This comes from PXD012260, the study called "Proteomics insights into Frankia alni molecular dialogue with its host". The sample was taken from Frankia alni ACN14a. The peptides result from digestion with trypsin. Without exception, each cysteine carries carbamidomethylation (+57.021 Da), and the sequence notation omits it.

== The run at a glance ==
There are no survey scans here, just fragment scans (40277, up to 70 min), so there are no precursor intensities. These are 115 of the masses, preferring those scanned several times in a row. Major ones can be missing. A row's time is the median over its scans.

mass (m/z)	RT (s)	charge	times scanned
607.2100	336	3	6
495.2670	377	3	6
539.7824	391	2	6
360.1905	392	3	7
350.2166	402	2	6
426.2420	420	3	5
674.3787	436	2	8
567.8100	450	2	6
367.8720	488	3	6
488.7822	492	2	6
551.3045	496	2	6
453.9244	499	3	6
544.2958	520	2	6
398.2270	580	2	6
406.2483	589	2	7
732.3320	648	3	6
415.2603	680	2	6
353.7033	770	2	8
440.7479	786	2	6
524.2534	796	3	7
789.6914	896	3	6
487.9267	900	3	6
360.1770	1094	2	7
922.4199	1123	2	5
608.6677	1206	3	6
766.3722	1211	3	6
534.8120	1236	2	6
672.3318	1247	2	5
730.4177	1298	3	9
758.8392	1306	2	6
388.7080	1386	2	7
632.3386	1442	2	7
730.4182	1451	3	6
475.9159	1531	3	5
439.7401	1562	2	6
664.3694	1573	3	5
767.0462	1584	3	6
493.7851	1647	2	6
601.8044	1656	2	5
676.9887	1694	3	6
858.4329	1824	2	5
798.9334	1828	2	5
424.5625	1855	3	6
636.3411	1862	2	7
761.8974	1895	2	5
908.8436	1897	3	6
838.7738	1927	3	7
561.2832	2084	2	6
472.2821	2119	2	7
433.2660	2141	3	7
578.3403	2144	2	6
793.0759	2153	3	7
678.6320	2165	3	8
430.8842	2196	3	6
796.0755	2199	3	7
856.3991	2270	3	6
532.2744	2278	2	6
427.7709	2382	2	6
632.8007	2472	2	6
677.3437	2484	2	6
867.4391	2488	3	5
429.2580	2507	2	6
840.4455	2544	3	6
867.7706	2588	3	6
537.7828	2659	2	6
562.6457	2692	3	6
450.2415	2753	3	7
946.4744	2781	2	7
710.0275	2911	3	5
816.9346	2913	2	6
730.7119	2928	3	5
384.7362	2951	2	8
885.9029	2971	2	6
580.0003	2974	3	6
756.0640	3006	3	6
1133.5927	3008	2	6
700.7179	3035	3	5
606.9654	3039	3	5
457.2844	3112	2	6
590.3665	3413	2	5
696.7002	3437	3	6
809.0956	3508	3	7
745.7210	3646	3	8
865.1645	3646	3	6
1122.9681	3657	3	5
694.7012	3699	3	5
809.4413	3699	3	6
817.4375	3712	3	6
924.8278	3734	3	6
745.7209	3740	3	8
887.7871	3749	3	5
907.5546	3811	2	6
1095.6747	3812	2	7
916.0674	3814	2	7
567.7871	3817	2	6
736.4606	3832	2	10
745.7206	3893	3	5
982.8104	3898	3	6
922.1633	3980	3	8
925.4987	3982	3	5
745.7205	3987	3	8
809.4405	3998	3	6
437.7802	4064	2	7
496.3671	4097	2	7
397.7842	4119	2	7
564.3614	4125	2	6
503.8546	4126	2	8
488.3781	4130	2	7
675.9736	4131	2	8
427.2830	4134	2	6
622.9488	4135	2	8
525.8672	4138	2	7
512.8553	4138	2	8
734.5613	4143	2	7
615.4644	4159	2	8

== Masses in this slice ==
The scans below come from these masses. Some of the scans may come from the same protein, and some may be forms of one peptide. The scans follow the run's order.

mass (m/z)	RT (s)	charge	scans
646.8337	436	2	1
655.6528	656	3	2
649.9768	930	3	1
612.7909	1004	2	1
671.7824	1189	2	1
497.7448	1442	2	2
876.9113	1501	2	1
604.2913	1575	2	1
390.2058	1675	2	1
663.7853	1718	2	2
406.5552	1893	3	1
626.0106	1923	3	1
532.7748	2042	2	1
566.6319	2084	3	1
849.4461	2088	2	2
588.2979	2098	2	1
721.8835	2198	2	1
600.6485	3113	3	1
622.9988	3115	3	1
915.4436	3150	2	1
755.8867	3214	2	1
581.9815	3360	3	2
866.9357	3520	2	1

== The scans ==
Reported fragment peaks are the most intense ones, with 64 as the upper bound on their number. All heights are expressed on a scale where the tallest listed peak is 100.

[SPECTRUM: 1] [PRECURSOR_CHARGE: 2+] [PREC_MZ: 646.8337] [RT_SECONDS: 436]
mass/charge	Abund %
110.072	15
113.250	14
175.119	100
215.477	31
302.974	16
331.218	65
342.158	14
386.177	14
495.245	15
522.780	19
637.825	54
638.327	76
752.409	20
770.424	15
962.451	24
Fragment ions: 175.119 -> y1; 331.218 -> y2; 770.424 -> y7; 522.780 -> y9²⁺; 386.177 -> b3; 962.451 -> b9; 752.409 -> y7-H2O; 637.825 -> parent-H2O²⁺; 638.327 -> parent-NH3²⁺; 110.072 -> immonium H
First choice: FTHHGAPVDRR - 80%
Protein: Leucine--tRNA ligase (leuS, Q0RCJ1), if the peptide is right

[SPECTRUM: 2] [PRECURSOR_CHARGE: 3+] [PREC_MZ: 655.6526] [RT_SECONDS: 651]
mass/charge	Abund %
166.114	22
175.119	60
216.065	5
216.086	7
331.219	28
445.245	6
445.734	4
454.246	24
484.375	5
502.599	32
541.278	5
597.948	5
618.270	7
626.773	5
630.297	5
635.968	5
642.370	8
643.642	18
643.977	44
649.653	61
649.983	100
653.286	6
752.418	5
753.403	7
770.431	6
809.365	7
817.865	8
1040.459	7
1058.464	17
Fragment ions: 175.119 -> y1; 331.219 -> y2; 166.114 -> y2²⁺; 642.370 -> y5; 770.431 -> y7; 454.246 -> y8²⁺; 753.403 -> y13²⁺; 1058.464 -> b9; 626.773 -> b11²⁺; 817.865 -> b15²⁺; 752.418 -> y7-H2O; 445.245 -> y8-H2O²⁺; 445.734 -> y8-NH3²⁺; 1040.459 -> b9-H2O; 618.270 -> b11-NH3²⁺; 653.286 -> b12-H2O²⁺; 809.365 -> b15-NH3²⁺; 649.653 -> parent-H2O³⁺; 649.983 -> parent-NH3³⁺
First choice: QTDDGRFTHHGAPVDRR - 90%
Protein: Leucine--tRNA ligase (leuS, Q0RCJ1)

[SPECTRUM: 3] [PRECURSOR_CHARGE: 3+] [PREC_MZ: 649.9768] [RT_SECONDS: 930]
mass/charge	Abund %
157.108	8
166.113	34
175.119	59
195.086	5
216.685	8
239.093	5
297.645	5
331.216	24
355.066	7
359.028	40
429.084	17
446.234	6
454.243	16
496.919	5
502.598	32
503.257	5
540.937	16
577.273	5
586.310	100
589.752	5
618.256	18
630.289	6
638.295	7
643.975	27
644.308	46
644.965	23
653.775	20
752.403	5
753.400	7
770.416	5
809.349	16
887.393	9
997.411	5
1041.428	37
Against scan 2, the neutral mass is about 17.03 Da lighter. The peaks in common include that scan's y1, y2, y2²⁺, y7, y8²⁺ and y13²⁺. Moved by the same mass, divided by the ion's charge: scan 2's b9 to 1041.428, b11²⁺ to 618.256, b15²⁺ to 809.349.
Fragment ions: 175.119 -> y1; 331.216 -> y2; 166.113 -> y2²⁺; 446.234 -> y3; 770.416 -> y7; 454.243 -> y8²⁺; 753.400 -> y13²⁺; 540.937 -> y14³⁺; 1041.428 -> b9; 589.752 -> b10²⁺; 618.256 -> b11²⁺; 653.775 -> b12²⁺; 809.349 -> b15²⁺; 887.393 -> b16²⁺; 157.108 -> y1-H2O; 752.403 -> y7-H2O; 643.975 -> parent-H2O³⁺; 644.308 -> parent-NH3³⁺; 195.086 -> HG internal
First choice: (pyro)-QTDDGRFTHHGAPVDRR - 90%
Protein: Leucine--tRNA ligase (leuS, Q0RCJ1)

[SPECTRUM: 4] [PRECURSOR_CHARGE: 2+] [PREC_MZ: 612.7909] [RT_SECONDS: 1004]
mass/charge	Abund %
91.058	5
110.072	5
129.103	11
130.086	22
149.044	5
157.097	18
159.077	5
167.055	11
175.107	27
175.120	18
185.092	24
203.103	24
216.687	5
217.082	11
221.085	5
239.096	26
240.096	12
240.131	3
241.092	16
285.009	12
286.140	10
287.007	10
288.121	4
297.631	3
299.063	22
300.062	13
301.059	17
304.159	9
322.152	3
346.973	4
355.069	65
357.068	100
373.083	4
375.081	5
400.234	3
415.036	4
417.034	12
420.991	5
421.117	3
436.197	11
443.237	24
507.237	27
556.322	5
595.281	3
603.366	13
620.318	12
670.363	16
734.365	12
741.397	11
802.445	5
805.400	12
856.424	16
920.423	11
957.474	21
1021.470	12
Fragment ions: 175.120 -> y1; 322.152 -> y2; 436.197 -> y3; 507.237 -> y4; 620.318 -> y5; 734.365 -> y6; 805.400 -> y7; 920.423 -> y8; 1021.470 -> y9; 203.103 -> b2; 443.237 -> y4-CH4SO; 556.322 -> y5-CH4SO; 670.363 -> y6-CH4SO; 741.397 -> y7-CH4SO; 856.424 -> y8-CH4SO; 957.474 -> y9-CH4SO; 185.092 -> b2-H2O; 286.140 -> b3-H2O; 175.107 -> a2; 288.121 -> TDA internal
First choice: TTTDANIANM(ox)R picked at isotope +1 - 99%
Protein: Leucine--tRNA ligase (leuS, Q0RCJ1)

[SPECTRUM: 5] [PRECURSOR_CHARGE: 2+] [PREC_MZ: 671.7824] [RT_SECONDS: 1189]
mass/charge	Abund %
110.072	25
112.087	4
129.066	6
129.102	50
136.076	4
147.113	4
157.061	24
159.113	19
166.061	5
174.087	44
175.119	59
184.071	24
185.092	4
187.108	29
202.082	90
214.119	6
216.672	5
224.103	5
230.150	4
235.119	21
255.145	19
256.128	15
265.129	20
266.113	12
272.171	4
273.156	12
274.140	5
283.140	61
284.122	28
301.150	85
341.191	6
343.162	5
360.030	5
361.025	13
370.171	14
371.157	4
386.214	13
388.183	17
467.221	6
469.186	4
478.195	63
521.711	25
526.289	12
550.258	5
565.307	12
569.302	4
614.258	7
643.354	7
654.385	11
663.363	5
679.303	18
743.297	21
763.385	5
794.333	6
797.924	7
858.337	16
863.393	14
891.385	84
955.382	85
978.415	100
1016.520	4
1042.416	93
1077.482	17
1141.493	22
Fragment ions: 175.119 -> y1; 467.221 -> y3; 614.258 -> y4; 743.297 -> y5; 858.337 -> y6; 955.382 -> y7; 478.195 -> y7²⁺; 1042.416 -> y8; 521.711 -> y8²⁺; 1141.493 -> y9; 202.082 -> b2; 301.150 -> b3; 388.183 -> b4; 679.303 -> y5-CH4SO; 794.333 -> y6-CH4SO; 891.385 -> y7-CH4SO; 469.186 -> y7-H2O²⁺; 978.415 -> y8-CH4SO; 1077.482 -> y9-CH4SO; 184.071 -> b2-H2O; 283.140 -> b3-H2O; 284.122 -> b3-NH3; 370.171 -> b4-H2O; 371.157 -> b4-NH3; 174.087 -> a2; 273.156 -> a3; 159.113 -> SV-CO internal; 185.092 -> SP internal; 187.108 -> SV internal; 256.128 -> SVS-H2O internal; 274.140 -> SVS internal; 112.087 -> immonium R-NH3; 136.076 -> immonium Y
First choice: NSVSPDEM(ox)YER - 99%
Protein: Leucine--tRNA ligase (leuS, Q0RCJ1)

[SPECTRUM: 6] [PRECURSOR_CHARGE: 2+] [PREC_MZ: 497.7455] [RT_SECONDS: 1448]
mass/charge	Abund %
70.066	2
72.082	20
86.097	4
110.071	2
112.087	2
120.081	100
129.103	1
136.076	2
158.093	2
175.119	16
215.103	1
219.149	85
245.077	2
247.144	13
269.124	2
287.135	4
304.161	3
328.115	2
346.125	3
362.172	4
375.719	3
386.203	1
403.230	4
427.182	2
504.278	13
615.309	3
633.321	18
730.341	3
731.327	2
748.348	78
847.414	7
Fragment ions: 175.119 -> y1; 304.161 -> y2; 403.230 -> y3; 504.278 -> y4; 633.321 -> y5; 748.348 -> y6; 847.414 -> y7; 247.144 -> b2; 362.172 -> b3; 158.093 -> y1-NH3; 287.135 -> y2-NH3; 386.203 -> y3-NH3; 615.309 -> y5-H2O; 730.341 -> y6-H2O; 731.327 -> y6-NH3; 219.149 -> a2; 215.103 -> VD internal; 245.077 -> DE internal; 328.115 -> DET-H2O internal; 346.125 -> DET internal; 72.082 -> immonium V; 112.087 -> immonium R-NH3; 120.081 -> immonium F
First choice: FVDETVER - 99%
Protein: Leucine--tRNA ligase (leuS, Q0RCJ1)

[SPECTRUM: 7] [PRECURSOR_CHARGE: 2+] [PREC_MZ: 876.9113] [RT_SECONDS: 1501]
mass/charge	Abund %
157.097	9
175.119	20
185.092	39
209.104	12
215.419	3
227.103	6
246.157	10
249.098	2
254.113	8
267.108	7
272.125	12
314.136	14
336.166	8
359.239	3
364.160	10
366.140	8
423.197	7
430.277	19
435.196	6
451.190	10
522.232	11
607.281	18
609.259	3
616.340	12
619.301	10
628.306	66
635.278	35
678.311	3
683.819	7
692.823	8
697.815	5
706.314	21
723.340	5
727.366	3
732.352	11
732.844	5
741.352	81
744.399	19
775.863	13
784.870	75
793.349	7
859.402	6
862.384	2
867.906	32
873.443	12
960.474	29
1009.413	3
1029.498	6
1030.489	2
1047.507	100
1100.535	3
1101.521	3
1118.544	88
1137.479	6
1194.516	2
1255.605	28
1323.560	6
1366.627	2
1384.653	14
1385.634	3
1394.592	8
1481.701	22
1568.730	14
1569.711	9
Fragment ions: none
First choice: no confident match

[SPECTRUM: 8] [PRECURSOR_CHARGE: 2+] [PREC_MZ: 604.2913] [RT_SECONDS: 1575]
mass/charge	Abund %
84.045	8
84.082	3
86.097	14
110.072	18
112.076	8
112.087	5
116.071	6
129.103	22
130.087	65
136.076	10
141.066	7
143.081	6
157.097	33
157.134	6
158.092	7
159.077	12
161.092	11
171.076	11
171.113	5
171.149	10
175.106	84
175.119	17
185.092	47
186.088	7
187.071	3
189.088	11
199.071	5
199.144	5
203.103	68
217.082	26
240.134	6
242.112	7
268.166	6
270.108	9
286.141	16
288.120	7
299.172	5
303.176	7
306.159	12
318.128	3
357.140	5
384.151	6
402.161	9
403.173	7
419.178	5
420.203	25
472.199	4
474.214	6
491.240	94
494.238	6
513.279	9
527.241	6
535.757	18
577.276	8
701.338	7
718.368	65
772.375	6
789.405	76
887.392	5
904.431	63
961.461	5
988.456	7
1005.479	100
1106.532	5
Fragment ions: 175.119 -> y1; 306.159 -> y2; 420.203 -> y3; 491.240 -> y4; 718.368 -> y6; 789.405 -> y7; 904.431 -> y8; 1005.479 -> y9; 1106.532 -> y10; 203.103 -> b2; 419.178 -> b4; 158.092 -> y1-NH3; 403.173 -> y3-NH3; 474.214 -> y4-NH3; 701.338 -> y6-NH3; 772.375 -> y7-NH3; 988.456 -> y9-NH3; 494.238 -> y9-H2O²⁺; 185.092 -> b2-H2O; 286.141 -> b3-H2O; 175.106 -> a2; 159.077 -> DA-CO internal; 186.088 -> AN internal; 187.071 -> DA internal; 189.088 -> TD-CO internal; 199.071 -> TD-H2O internal; 217.082 -> TD internal; 270.108 -> TDA-H2O internal; 288.120 -> TDA internal; 299.172 -> ANI internal; 318.128 -> TTD internal; 402.161 -> TDAN internal; 86.097 -> immonium L/I; 112.087 -> immonium R-NH3
First choice: TTTDANIANMR - 99%
Protein: Leucine--tRNA ligase (leuS, Q0RCJ1)

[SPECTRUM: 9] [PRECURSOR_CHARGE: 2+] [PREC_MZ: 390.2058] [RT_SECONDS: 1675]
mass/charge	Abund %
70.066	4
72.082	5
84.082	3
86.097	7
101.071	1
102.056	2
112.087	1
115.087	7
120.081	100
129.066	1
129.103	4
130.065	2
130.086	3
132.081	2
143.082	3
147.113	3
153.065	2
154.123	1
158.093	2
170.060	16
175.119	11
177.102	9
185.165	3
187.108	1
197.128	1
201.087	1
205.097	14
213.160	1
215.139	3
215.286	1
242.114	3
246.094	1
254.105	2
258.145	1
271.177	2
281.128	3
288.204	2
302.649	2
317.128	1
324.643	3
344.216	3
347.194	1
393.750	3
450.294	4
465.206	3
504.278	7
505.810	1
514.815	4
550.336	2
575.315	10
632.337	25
Fragment ions: 175.119 -> y1; 288.204 -> y2; 504.278 -> y4; 575.315 -> y5; 632.337 -> y6; 205.097 -> b2; 158.093 -> y1-NH3; 271.177 -> y2-NH3; 177.102 -> a2; 101.071 -> GA-CO internal; 129.066 -> GA internal; 197.128 -> TL-H2O internal; 215.139 -> TL internal; 86.097 -> immonium L/I; 112.087 -> immonium R-NH3; 120.081 -> immonium F
First choice: FGADTLR - 99%
Protein: Leucine--tRNA ligase (leuS, Q0RCJ1)

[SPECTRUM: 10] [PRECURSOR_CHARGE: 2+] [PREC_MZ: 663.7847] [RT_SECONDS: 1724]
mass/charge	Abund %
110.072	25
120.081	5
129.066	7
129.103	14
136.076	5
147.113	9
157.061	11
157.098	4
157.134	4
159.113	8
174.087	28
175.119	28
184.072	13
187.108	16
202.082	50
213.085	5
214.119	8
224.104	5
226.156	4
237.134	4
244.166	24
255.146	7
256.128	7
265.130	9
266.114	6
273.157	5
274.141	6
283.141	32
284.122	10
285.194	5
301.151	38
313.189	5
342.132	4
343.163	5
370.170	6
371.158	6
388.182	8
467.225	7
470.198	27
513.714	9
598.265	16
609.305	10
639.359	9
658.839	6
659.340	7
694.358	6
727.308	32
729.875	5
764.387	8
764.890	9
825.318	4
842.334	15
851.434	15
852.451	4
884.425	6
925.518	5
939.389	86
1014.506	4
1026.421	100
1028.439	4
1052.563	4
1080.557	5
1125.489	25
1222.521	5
Relative to scan 5, the neutral mass is about 16.00 Da lighter. The peaks in common include that scan's b2, b3, b4, y1 and y3. Moved by the same mass, divided by the ion's charge: that scan's y4 to 598.265, y5 to 727.308, y6 to 842.334, y7 to 939.389, y7²⁺ to 470.198.
Fragment ions: 175.119 -> y1; 467.225 -> y3; 598.265 -> y4; 727.308 -> y5; 842.334 -> y6; 939.389 -> y7; 470.198 -> y7²⁺; 1026.421 -> y8; 513.714 -> y8²⁺; 1125.489 -> y9; 202.082 -> b2; 301.151 -> b3; 388.182 -> b4; 184.072 -> b2-H2O; 283.141 -> b3-H2O; 284.122 -> b3-NH3; 370.170 -> b4-H2O; 371.158 -> b4-NH3; 174.087 -> a2; 273.157 -> a3; 159.113 -> SV-CO internal; 187.108 -> SV internal; 213.085 -> PD internal; 256.128 -> SVS-H2O internal; 274.141 -> SVS internal; 342.132 -> PDE internal; 136.076 -> immonium Y
First choice: NSVSPDEMYER - 99%
Protein: Leucine--tRNA ligase (leuS, Q0RCJ1)

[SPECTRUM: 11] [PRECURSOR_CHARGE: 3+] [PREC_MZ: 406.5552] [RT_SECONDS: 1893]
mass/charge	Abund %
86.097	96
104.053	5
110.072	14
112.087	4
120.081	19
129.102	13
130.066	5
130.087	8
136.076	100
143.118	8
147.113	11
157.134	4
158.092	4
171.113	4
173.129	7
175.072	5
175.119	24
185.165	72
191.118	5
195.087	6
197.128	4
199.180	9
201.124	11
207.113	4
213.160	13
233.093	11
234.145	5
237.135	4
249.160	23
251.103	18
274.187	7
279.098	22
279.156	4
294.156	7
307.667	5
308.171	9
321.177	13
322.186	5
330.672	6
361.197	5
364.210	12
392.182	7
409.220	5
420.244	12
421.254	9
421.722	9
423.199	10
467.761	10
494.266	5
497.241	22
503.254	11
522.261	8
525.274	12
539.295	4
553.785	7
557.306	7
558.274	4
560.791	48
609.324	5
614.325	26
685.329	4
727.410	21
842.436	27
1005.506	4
Fragment ions: 147.113 -> y1; 234.145 -> y2; 321.177 -> y3; 420.244 -> y4; 557.306 -> y5; 279.156 -> y5²⁺; 614.325 -> y6; 307.667 -> y6²⁺; 727.410 -> y7; 364.210 -> y7²⁺; 842.436 -> y8; 421.722 -> y8²⁺; 1005.506 -> y9; 503.254 -> y9²⁺; 213.160 -> b2; 129.102 -> y1-H2O; 130.087 -> y1-NH3; 539.295 -> y5-H2O; 185.165 -> a2; 143.118 -> LG-CO internal; 171.113 -> LG internal; 175.072 -> SS internal; 195.087 -> GH internal; 237.135 -> HV internal; 251.103 -> YD-CO internal; 279.098 -> YD internal; 294.156 -> GHV internal; 308.171 -> LGH internal; 392.182 -> LYD internal; 423.199 -> DLGH internal; 86.097 -> immonium L/I; 110.072 -> immonium H; 136.076 -> immonium Y
First choice: VLYDLGHVSSK - 99%
Protein: Leucine--tRNA ligase (leuS, Q0RCJ1)

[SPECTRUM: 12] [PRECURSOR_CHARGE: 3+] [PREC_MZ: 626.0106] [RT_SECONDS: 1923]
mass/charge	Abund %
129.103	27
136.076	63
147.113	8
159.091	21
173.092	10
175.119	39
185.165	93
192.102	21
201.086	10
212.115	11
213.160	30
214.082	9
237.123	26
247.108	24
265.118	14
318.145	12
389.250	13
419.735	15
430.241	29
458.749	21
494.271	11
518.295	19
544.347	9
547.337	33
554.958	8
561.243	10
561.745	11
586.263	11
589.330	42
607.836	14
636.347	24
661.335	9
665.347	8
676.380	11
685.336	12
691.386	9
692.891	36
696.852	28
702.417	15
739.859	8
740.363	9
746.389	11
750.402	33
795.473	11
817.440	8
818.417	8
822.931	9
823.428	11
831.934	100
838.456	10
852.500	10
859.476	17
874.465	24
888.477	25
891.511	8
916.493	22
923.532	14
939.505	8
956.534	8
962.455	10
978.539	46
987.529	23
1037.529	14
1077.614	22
Fragment ions: 175.119 -> y1; 547.337 -> y4; 676.380 -> y5; 891.511 -> y7; 978.539 -> y8; 1077.614 -> y9; 607.836 -> y10²⁺; 636.347 -> y11²⁺; 692.891 -> y12²⁺; 750.402 -> y13²⁺; 831.934 -> y14²⁺; 554.958 -> y14³⁺; 888.477 -> y15²⁺; 213.160 -> b2; 822.931 -> y14-H2O²⁺; 823.428 -> y14-NH3²⁺; 185.165 -> a2; 136.076 -> immonium Y
First choice: VLYDLGHVSSKEPFKR picked at isotope +1 - 99%
Protein: Leucine--tRNA ligase (leuS, Q0RCJ1)

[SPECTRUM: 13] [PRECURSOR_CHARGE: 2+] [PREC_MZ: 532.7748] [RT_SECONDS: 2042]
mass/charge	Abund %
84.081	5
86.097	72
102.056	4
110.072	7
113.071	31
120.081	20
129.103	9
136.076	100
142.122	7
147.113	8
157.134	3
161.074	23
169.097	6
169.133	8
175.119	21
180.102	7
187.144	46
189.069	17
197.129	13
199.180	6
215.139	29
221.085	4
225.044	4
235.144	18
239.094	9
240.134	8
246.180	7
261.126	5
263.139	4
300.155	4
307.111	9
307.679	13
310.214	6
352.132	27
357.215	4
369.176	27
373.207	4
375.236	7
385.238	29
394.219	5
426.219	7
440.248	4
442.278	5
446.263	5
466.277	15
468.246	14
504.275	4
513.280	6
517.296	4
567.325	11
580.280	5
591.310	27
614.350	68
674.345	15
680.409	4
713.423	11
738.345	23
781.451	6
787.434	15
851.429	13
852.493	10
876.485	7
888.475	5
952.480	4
Fragment ions: 147.113 -> y1; 246.180 -> y2; 446.263 -> y4; 517.296 -> y5; 614.350 -> y6; 307.679 -> y6²⁺; 713.423 -> y7; 357.215 -> y7²⁺; 876.485 -> y8; 189.069 -> b2; 352.132 -> b3; 129.103 -> y1-H2O; 161.074 -> a2; 240.134 -> PAA internal; 300.155 -> AEV internal; 369.176 -> PAAE internal; 468.246 -> PAAEV internal; 84.081 -> immonium K-NH3; 102.056 -> immonium E; 136.076 -> immonium Y
First choice: GMYVPAAEVK - 99%
Protein: Leucine--tRNA ligase (leuS, Q0RCJ1)
Probable co-eluting peptide: LTLM(ox)SESLR (2+, m/z 533.28): 175.119 -> y1; 215.139 -> b2; 375.236 -> y3; 504.275 -> y4; 591.310 -> y5; 738.345 -> y6; 851.429 -> y7; 952.480 -> y8

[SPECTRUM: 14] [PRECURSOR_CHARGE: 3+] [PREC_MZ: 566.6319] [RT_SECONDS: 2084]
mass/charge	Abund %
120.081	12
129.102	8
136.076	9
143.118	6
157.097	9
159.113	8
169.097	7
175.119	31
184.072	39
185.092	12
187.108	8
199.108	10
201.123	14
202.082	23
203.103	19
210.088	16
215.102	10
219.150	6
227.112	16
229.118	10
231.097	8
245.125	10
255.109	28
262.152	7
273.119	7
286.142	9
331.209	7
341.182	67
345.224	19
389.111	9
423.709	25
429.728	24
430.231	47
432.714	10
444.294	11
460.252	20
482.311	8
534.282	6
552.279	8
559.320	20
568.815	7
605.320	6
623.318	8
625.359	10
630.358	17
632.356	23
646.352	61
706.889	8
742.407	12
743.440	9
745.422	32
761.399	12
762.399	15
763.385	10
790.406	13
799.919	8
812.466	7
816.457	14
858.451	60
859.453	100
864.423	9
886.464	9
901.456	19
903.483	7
Fragment ions: 175.119 -> y1; 345.224 -> y3; 460.252 -> y4; 559.320 -> y5; 646.352 -> y6; 745.422 -> y7; 816.457 -> y8; 185.092 -> b2; 552.279 -> b7; 623.318 -> b8; 864.423 -> b11-H2O; 157.097 -> a2; 286.142 -> VDA internal
First choice: SPAAGPAAGTTAVSVDAVR - 99%
Protein: Leucine--tRNA ligase (leuS, Q0RCJ1)
Probable co-eluting peptide: GGSAPEGMLGVR (2+, m/z 565.78): 202.082 -> b3; 273.119 -> b4; 331.209 -> y3; 444.294 -> y4; 632.356 -> y6; 761.399 -> y7; 858.451 -> y8

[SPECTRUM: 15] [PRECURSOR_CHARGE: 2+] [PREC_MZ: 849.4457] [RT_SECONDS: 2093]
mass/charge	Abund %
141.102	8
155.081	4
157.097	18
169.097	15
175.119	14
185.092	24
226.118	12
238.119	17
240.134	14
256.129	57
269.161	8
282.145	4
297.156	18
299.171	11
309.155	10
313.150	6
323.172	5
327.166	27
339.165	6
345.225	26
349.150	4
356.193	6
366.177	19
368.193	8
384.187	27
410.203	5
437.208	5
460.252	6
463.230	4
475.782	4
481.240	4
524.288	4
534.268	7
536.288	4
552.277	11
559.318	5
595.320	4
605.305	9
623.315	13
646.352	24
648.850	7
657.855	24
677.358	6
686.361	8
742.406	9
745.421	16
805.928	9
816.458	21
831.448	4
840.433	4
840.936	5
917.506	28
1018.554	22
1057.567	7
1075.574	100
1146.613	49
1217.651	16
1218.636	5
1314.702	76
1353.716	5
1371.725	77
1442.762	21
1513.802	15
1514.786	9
The same neutral mass as scan 14, at another charge and at about the same time. The peaks in common include that scan's b8, y1, y3, y4, y5, y6, y7 and y8.
Fragment ions: 175.119 -> y1; 345.225 -> y3; 460.252 -> y4; 559.318 -> y5; 646.352 -> y6; 745.421 -> y7; 816.458 -> y8; 917.506 -> y9; 1018.554 -> y10; 1075.574 -> y11; 1146.613 -> y12; 1217.651 -> y13; 1314.702 -> y14; 657.855 -> y14²⁺; 1371.725 -> y15; 686.361 -> y15²⁺; 1442.762 -> y16; 1513.802 -> y17; 805.928 -> y18²⁺; 185.092 -> b2; 256.129 -> b3; 327.166 -> b4; 384.187 -> b5; 481.240 -> b6; 552.277 -> b7; 623.315 -> b8; 1057.567 -> y11-H2O; 648.850 -> y14-H2O²⁺; 1353.716 -> y15-H2O; 677.358 -> y15-H2O²⁺; 238.119 -> b3-H2O; 309.155 -> b4-H2O; 366.177 -> b5-H2O; 463.230 -> b6-H2O; 534.268 -> b7-H2O; 605.305 -> b8-H2O; 157.097 -> a2; 299.171 -> a4; 356.193 -> a5; 595.320 -> a8; 840.433 -> parent-H2O²⁺; 840.936 -> parent-NH3²⁺; 141.102 -> PA-CO internal; 155.081 -> GP internal; 169.097 -> PA internal; 226.118 -> AGP internal; 240.134 -> PAA internal; 297.156 -> PAAG internal
First choice: SPAAGPAAGTTAVSVDAVR - 99%
Protein: Leucine--tRNA ligase (leuS, Q0RCJ1)

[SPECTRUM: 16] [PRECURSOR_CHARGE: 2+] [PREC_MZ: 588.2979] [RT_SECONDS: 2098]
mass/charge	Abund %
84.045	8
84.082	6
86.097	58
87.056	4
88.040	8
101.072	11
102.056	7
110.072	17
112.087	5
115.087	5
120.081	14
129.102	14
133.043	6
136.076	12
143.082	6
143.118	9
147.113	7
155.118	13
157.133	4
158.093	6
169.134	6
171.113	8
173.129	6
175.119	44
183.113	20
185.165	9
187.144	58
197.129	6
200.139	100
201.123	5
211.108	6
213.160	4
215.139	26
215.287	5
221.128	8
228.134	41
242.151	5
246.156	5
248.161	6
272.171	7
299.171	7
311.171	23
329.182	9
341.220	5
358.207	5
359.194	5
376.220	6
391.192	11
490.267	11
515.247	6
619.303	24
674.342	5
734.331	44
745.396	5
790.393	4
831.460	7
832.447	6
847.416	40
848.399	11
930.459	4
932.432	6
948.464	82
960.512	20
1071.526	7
Fragment ions: 175.119 -> y1; 391.192 -> y3; 490.267 -> y4; 619.303 -> y5; 734.331 -> y6; 847.416 -> y7; 948.464 -> y8; 228.134 -> b2; 329.182 -> b3; 158.093 -> y1-NH3; 930.459 -> y8-H2O; 211.108 -> b2-NH3; 311.171 -> b3-H2O; 87.056 -> a1; 200.139 -> a2; 187.144 -> LT-CO internal; 197.129 -> LT-H2O internal; 215.139 -> LT internal; 84.045 -> immonium E-H2O; 86.097 -> immonium L/I; 88.040 -> immonium D; 102.056 -> immonium E; 112.087 -> immonium R-NH3
First choice: NLTIDEVSER - 99%
Protein: HTH cro/C1-type domain-containing protein (FRAAL5735, Q0RDU9)

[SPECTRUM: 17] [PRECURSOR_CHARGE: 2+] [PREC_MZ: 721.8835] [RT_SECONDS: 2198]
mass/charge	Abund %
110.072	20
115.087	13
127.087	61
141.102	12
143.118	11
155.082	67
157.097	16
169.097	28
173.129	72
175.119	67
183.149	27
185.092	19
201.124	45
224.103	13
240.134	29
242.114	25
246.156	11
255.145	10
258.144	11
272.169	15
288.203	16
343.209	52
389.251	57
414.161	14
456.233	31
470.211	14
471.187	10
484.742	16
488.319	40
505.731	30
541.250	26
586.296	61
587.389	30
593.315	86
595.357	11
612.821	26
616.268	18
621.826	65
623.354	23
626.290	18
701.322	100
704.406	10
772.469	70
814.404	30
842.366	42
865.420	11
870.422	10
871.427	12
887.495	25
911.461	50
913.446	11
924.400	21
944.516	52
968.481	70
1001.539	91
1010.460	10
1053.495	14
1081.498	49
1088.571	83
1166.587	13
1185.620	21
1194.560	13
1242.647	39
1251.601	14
Fragment ions: 175.119 -> y1; 288.203 -> y2; 389.251 -> y3; 488.319 -> y4; 587.389 -> y5; 772.469 -> y7; 887.495 -> y8; 944.516 -> y9; 1001.539 -> y10; 1088.571 -> y11; 1185.620 -> y12; 593.315 -> y12²⁺; 1242.647 -> y13; 621.826 -> y13²⁺; 201.124 -> b2; 258.144 -> b3; 612.821 -> y13-H2O²⁺; 240.134 -> b3-H2O; 173.129 -> a2; 127.087 -> GP-CO internal; 155.082 -> GP internal; 157.097 -> PS-CO internal; 185.092 -> PS internal; 224.103 -> GPS-H2O internal; 242.114 -> GPS internal; 414.161 -> PSGGD internal; 471.187 -> PSGGDG internal
First choice: SLGPSGGDGQVVTIR - 99%
Protein: HTH cro/C1-type domain-containing protein (FRAAL5735, Q0RDU9)

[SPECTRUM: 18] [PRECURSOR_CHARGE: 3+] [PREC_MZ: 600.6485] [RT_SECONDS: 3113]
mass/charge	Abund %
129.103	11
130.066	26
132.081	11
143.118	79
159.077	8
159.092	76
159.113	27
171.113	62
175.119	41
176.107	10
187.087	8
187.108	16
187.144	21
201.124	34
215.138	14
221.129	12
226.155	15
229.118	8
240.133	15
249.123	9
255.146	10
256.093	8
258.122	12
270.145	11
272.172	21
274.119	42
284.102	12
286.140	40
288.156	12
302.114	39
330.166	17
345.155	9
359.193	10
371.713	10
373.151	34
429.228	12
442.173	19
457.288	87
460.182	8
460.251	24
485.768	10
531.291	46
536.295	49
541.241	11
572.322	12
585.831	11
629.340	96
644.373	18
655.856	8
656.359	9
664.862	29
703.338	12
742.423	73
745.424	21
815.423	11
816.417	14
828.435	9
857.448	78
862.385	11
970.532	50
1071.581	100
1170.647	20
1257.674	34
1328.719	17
Fragment ions: 175.119 -> y1; 457.288 -> y4; 629.340 -> y6; 742.423 -> y7; 371.713 -> y7²⁺; 857.448 -> y8; 429.228 -> y8²⁺; 970.532 -> y9; 485.768 -> y9²⁺; 1071.581 -> y10; 536.295 -> y10²⁺; 1170.647 -> y11; 585.831 -> y11²⁺; 1257.674 -> y12; 1328.719 -> y13; 664.862 -> y13²⁺; 815.423 -> y15²⁺; 171.113 -> b2; 286.140 -> b3; 655.856 -> y13-H2O²⁺; 143.118 -> a2; 159.077 -> AS internal; 159.113 -> SV-CO internal; 187.108 -> SV internal; 187.144 -> TL-CO internal; 201.124 -> VT internal; 215.138 -> TL internal; 226.155 -> PK internal; 229.118 -> LD internal; 258.122 -> WA internal; 270.145 -> SVT-H2O internal; 274.119 -> DW-CO internal; 288.156 -> SVT internal; 302.114 -> DW internal; 330.166 -> TLD internal; 345.155 -> WAS internal; 359.193 -> ASVT internal; 373.151 -> ADW internal; 460.182 -> DWAS internal; 159.092 -> immonium W; 656.359 -> y13-H2O²⁺ iso1
First choice: VADWASVTLDLGDGPKR - 98%
Protein: Leucine--tRNA ligase (leuS, Q0RCJ1)

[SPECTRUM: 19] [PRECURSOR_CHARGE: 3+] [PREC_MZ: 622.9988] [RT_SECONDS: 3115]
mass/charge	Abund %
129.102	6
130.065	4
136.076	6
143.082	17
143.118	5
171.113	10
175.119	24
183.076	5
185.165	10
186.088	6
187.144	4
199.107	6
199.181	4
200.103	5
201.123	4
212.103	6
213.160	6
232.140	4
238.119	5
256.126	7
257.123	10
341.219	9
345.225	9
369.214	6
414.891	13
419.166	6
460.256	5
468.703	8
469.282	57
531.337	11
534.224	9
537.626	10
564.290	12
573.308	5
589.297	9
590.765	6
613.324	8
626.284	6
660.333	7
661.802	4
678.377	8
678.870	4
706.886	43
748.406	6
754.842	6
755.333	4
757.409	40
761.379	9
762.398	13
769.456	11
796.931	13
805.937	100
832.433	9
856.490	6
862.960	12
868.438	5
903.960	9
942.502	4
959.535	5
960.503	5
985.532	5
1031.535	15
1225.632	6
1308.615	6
Fragment ions: 175.119 -> y1; 531.337 -> y4; 959.535 -> y8; 573.308 -> y9²⁺; 678.377 -> y11²⁺; 706.886 -> y12²⁺; 757.409 -> y13²⁺; 805.937 -> y14²⁺; 537.626 -> y14³⁺; 862.960 -> y15²⁺; 143.082 -> b2; 257.123 -> b3; 942.502 -> y8-NH3; 1225.632 -> y10-NH3; 613.324 -> y10-NH3²⁺; 748.406 -> y13-H2O²⁺; 796.931 -> y14-H2O²⁺; 143.118 -> GL-CO internal; 171.113 -> GL internal; 186.088 -> AN internal; 199.107 -> PT internal; 201.123 -> VT internal; 212.103 -> NP internal; 369.214 -> PTGL internal
First choice: AANPTGLPWAELDRVTR - 99%
Protein: Leucine--tRNA ligase (leuS, Q0RCJ1)

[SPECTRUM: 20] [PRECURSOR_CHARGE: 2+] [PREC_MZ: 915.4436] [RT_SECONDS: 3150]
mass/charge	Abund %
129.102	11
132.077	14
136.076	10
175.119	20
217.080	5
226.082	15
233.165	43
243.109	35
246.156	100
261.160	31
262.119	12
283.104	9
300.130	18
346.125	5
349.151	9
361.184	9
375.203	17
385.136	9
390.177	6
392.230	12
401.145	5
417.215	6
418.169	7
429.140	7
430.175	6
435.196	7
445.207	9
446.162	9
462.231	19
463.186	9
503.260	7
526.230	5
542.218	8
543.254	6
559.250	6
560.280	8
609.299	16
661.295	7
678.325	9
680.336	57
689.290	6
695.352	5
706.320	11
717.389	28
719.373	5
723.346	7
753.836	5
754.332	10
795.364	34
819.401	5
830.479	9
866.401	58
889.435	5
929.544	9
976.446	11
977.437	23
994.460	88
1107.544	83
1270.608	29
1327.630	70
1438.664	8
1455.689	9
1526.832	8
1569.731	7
Fragment ions: 175.119 -> y1; 246.156 -> y2; 361.184 -> y3; 462.231 -> y4; 609.299 -> y5; 680.336 -> y6; 795.364 -> y7; 866.401 -> y8; 994.460 -> y9; 1107.544 -> y10; 1270.608 -> y11; 1327.630 -> y12; 1455.689 -> y13; 1569.731 -> y14; 261.160 -> b2; 375.203 -> b3; 503.260 -> b4; 560.280 -> b5; 723.346 -> b6; 445.207 -> y4-NH3; 976.446 -> y9-H2O; 977.437 -> y9-NH3; 1438.664 -> y13-NH3; 543.254 -> b5-NH3; 706.320 -> b6-NH3; 819.401 -> b7-NH3; 233.165 -> a2; 695.352 -> a6; 217.080 -> TD internal; 243.109 -> NQ internal; 262.119 -> FN internal; 300.130 -> NQG internal; 349.151 -> QGY internal; 390.177 -> FNQ internal; 136.076 -> immonium Y
First choice: LFNQGYIQADAFTDAR - 99%
Protein: Leucine--tRNA ligase (leuS, Q0RCJ1)

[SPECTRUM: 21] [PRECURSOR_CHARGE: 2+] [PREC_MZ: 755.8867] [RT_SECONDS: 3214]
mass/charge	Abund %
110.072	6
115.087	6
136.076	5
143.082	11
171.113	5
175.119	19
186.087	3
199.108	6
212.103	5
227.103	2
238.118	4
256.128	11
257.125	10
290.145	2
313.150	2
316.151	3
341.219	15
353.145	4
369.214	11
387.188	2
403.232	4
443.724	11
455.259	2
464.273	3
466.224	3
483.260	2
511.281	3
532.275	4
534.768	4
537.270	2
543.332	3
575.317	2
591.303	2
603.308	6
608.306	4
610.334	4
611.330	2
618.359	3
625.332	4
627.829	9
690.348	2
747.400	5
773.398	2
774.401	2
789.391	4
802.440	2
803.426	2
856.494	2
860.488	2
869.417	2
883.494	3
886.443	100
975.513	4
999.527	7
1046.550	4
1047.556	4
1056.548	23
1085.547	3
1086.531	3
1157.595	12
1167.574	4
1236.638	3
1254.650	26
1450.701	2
Relative to scan 19, the neutral mass is about 356.22 Da lighter. Recurring here: that scan's b2, b3 and y1. Moved by the same mass, divided by the ion's charge: scan 19's y8 to 603.308 (y5 here), y14²⁺ to 627.829 (y11²⁺ here).
Fragment ions: 175.119 -> y1; 290.145 -> y2; 403.232 -> y3; 532.275 -> y4; 603.308 -> y5; 789.391 -> y6; 886.443 -> y7; 443.724 -> y7²⁺; 999.527 -> y8; 1056.548 -> y9; 1157.595 -> y10; 1254.650 -> y11; 627.829 -> y11²⁺; 143.082 -> b2; 257.125 -> b3; 625.332 -> b7; 869.417 -> y7-NH3; 1236.638 -> y11-H2O; 608.306 -> b7-NH3; 115.087 -> a2; 171.113 -> GL internal; 186.087 -> AN internal; 199.108 -> PT internal; 212.103 -> NP internal; 238.118 -> PTG-H2O internal; 256.128 -> PTG internal; 313.150 -> NPT internal; 369.214 -> PTGL internal
First choice: AANPTGLPWAELDR - 99%
Protein: Leucine--tRNA ligase (leuS, Q0RCJ1)

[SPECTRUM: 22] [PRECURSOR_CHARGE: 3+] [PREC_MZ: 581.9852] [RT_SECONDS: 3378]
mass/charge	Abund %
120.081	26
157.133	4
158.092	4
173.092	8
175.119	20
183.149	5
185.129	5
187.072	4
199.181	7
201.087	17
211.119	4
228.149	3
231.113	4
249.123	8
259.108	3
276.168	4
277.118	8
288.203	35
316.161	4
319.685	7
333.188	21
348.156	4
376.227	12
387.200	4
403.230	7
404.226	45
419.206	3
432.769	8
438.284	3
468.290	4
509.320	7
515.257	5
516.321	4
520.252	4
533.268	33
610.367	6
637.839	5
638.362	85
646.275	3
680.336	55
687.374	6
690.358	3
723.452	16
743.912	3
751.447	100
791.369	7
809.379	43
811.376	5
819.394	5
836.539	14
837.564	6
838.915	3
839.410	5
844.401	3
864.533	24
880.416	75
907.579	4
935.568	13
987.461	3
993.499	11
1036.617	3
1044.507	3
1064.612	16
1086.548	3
Fragment ions: 175.119 -> y1; 276.168 -> y2; 333.188 -> y3; 404.226 -> y4; 533.268 -> y5; 680.336 -> y6; 809.379 -> y7; 880.416 -> y8; 993.499 -> y9; 228.149 -> b2; 438.284 -> b4; 509.320 -> b5; 638.362 -> b6; 319.685 -> b6²⁺; 751.447 -> b7; 376.227 -> b7²⁺; 864.533 -> b8; 432.769 -> b8²⁺; 935.568 -> b9; 468.290 -> b9²⁺; 1064.612 -> b10; 158.092 -> y1-NH3; 316.161 -> y3-NH3; 387.200 -> y4-NH3; 515.257 -> y5-H2O; 791.369 -> y7-H2O; 211.119 -> b2-NH3; 610.367 -> a6; 723.452 -> a7; 836.539 -> a8; 907.579 -> a9; 1036.617 -> a10; 157.133 -> IA-CO internal; 173.092 -> AE-CO internal; 185.129 -> IA internal; 201.087 -> AE internal; 249.123 -> EF-CO internal; 259.108 -> EF-H2O internal; 277.118 -> EF internal; 348.156 -> AEF internal; 120.081 -> immonium F
First choice: ARPIAELIAEFEAGTR - 99%
Protein: Leucine--tRNA ligase (leuS, Q0RCJ1)

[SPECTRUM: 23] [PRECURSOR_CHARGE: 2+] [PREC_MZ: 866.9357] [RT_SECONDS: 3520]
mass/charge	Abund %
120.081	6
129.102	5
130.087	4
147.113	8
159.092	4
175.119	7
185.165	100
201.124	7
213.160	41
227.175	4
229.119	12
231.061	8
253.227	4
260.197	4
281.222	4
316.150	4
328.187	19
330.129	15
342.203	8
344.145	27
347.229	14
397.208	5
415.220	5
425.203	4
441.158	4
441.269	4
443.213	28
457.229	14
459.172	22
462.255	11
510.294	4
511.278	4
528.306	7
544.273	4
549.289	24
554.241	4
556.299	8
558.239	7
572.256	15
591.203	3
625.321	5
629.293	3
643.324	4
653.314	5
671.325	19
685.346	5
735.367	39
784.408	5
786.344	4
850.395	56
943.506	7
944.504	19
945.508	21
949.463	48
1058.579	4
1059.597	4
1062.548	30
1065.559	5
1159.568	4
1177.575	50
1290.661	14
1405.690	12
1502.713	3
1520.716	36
Fragment ions: 147.113 -> y1; 260.197 -> y2; 347.229 -> y3; 462.255 -> y4; 549.289 -> y5; 735.367 -> y6; 850.395 -> y7; 949.463 -> y8; 1062.548 -> y9; 1177.575 -> y10; 1290.661 -> y11; 1405.690 -> y12; 1520.716 -> y13; 213.160 -> b2; 328.187 -> b3; 443.213 -> b4; 556.299 -> b5; 671.325 -> b6; 784.408 -> b7; 129.102 -> y1-H2O; 130.087 -> y1-NH3; 1159.568 -> y10-H2O; 1502.713 -> y13-H2O; 425.203 -> b4-H2O; 653.314 -> b6-H2O; 185.165 -> a2; 415.220 -> a4; 528.306 -> a5; 201.124 -> SI internal; 229.119 -> DL internal; 231.061 -> DD internal; 316.150 -> DSI internal; 330.129 -> VDD internal; 342.203 -> LDL internal; 344.145 -> DDL internal; 441.269 -> LDLV internal; 457.229 -> DLDL internal; 459.172 -> DDLD internal; 159.092 -> immonium W
First choice: LVDDLDLVDWSDSIK - 99%
Protein: Leucine--tRNA ligase (leuS, Q0RCJ1)

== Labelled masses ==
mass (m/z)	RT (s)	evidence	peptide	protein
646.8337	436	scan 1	FTHHGAPVDRR (uncertain)	leuS, if the peptide is right
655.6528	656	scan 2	QTDDGRFTHHGAPVDRR	leuS
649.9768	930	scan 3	(pyro)-QTDDGRFTHHGAPVDRR	leuS
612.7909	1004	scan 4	TTTDANIANM(ox)R picked at isotope +1	leuS
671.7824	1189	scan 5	NSVSPDEM(ox)YER	leuS
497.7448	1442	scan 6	FVDETVER	leuS
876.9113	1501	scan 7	unknown	-
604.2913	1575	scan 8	TTTDANIANMR	leuS
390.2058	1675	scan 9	FGADTLR	leuS
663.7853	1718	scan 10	NSVSPDEMYER	leuS
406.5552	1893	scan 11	VLYDLGHVSSK	leuS
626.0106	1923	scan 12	VLYDLGHVSSKEPFKR picked at isotope +1	leuS
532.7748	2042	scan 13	GMYVPAAEVK	leuS
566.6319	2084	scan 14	SPAAGPAAGTTAVSVDAVR	leuS
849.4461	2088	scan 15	SPAAGPAAGTTAVSVDAVR	leuS
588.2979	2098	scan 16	NLTIDEVSER	HTH cro/C1-type domain-containing protein (Q0RDU9)
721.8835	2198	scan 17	SLGPSGGDGQVVTIR	HTH cro/C1-type domain-containing protein (Q0RDU9)
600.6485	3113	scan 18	VADWASVTLDLGDGPKR	leuS
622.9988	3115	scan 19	AANPTGLPWAELDRVTR	leuS
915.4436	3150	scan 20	LFNQGYIQADAFTDAR	leuS
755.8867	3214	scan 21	AANPTGLPWAELDR	leuS
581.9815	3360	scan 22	ARPIAELIAEFEAGTR	leuS
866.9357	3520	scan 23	LVDDLDLVDWSDSIK	leuS

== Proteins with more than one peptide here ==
- Scans 2, 3, 4, 5, 6, 8, 9, 10, 11, 12, 13, 14, 15, 18, 19, 20, 21, 22 and 23: 15 peptides of Leucine--tRNA ligase (leuS, Q0RCJ1). These scans cover residues 165-175, 221-272, 336-350, 686-702, 732-739, 777-835 and 845-862 of its 1069 residues. Scan 1 may belong here too.
- Scans 16 and 17: 2 peptides of HTH cro/C1-type domain-containing protein (FRAAL5735, Q0RDU9). These scans cover residues 29-38 and 248-262 of its 299 residues.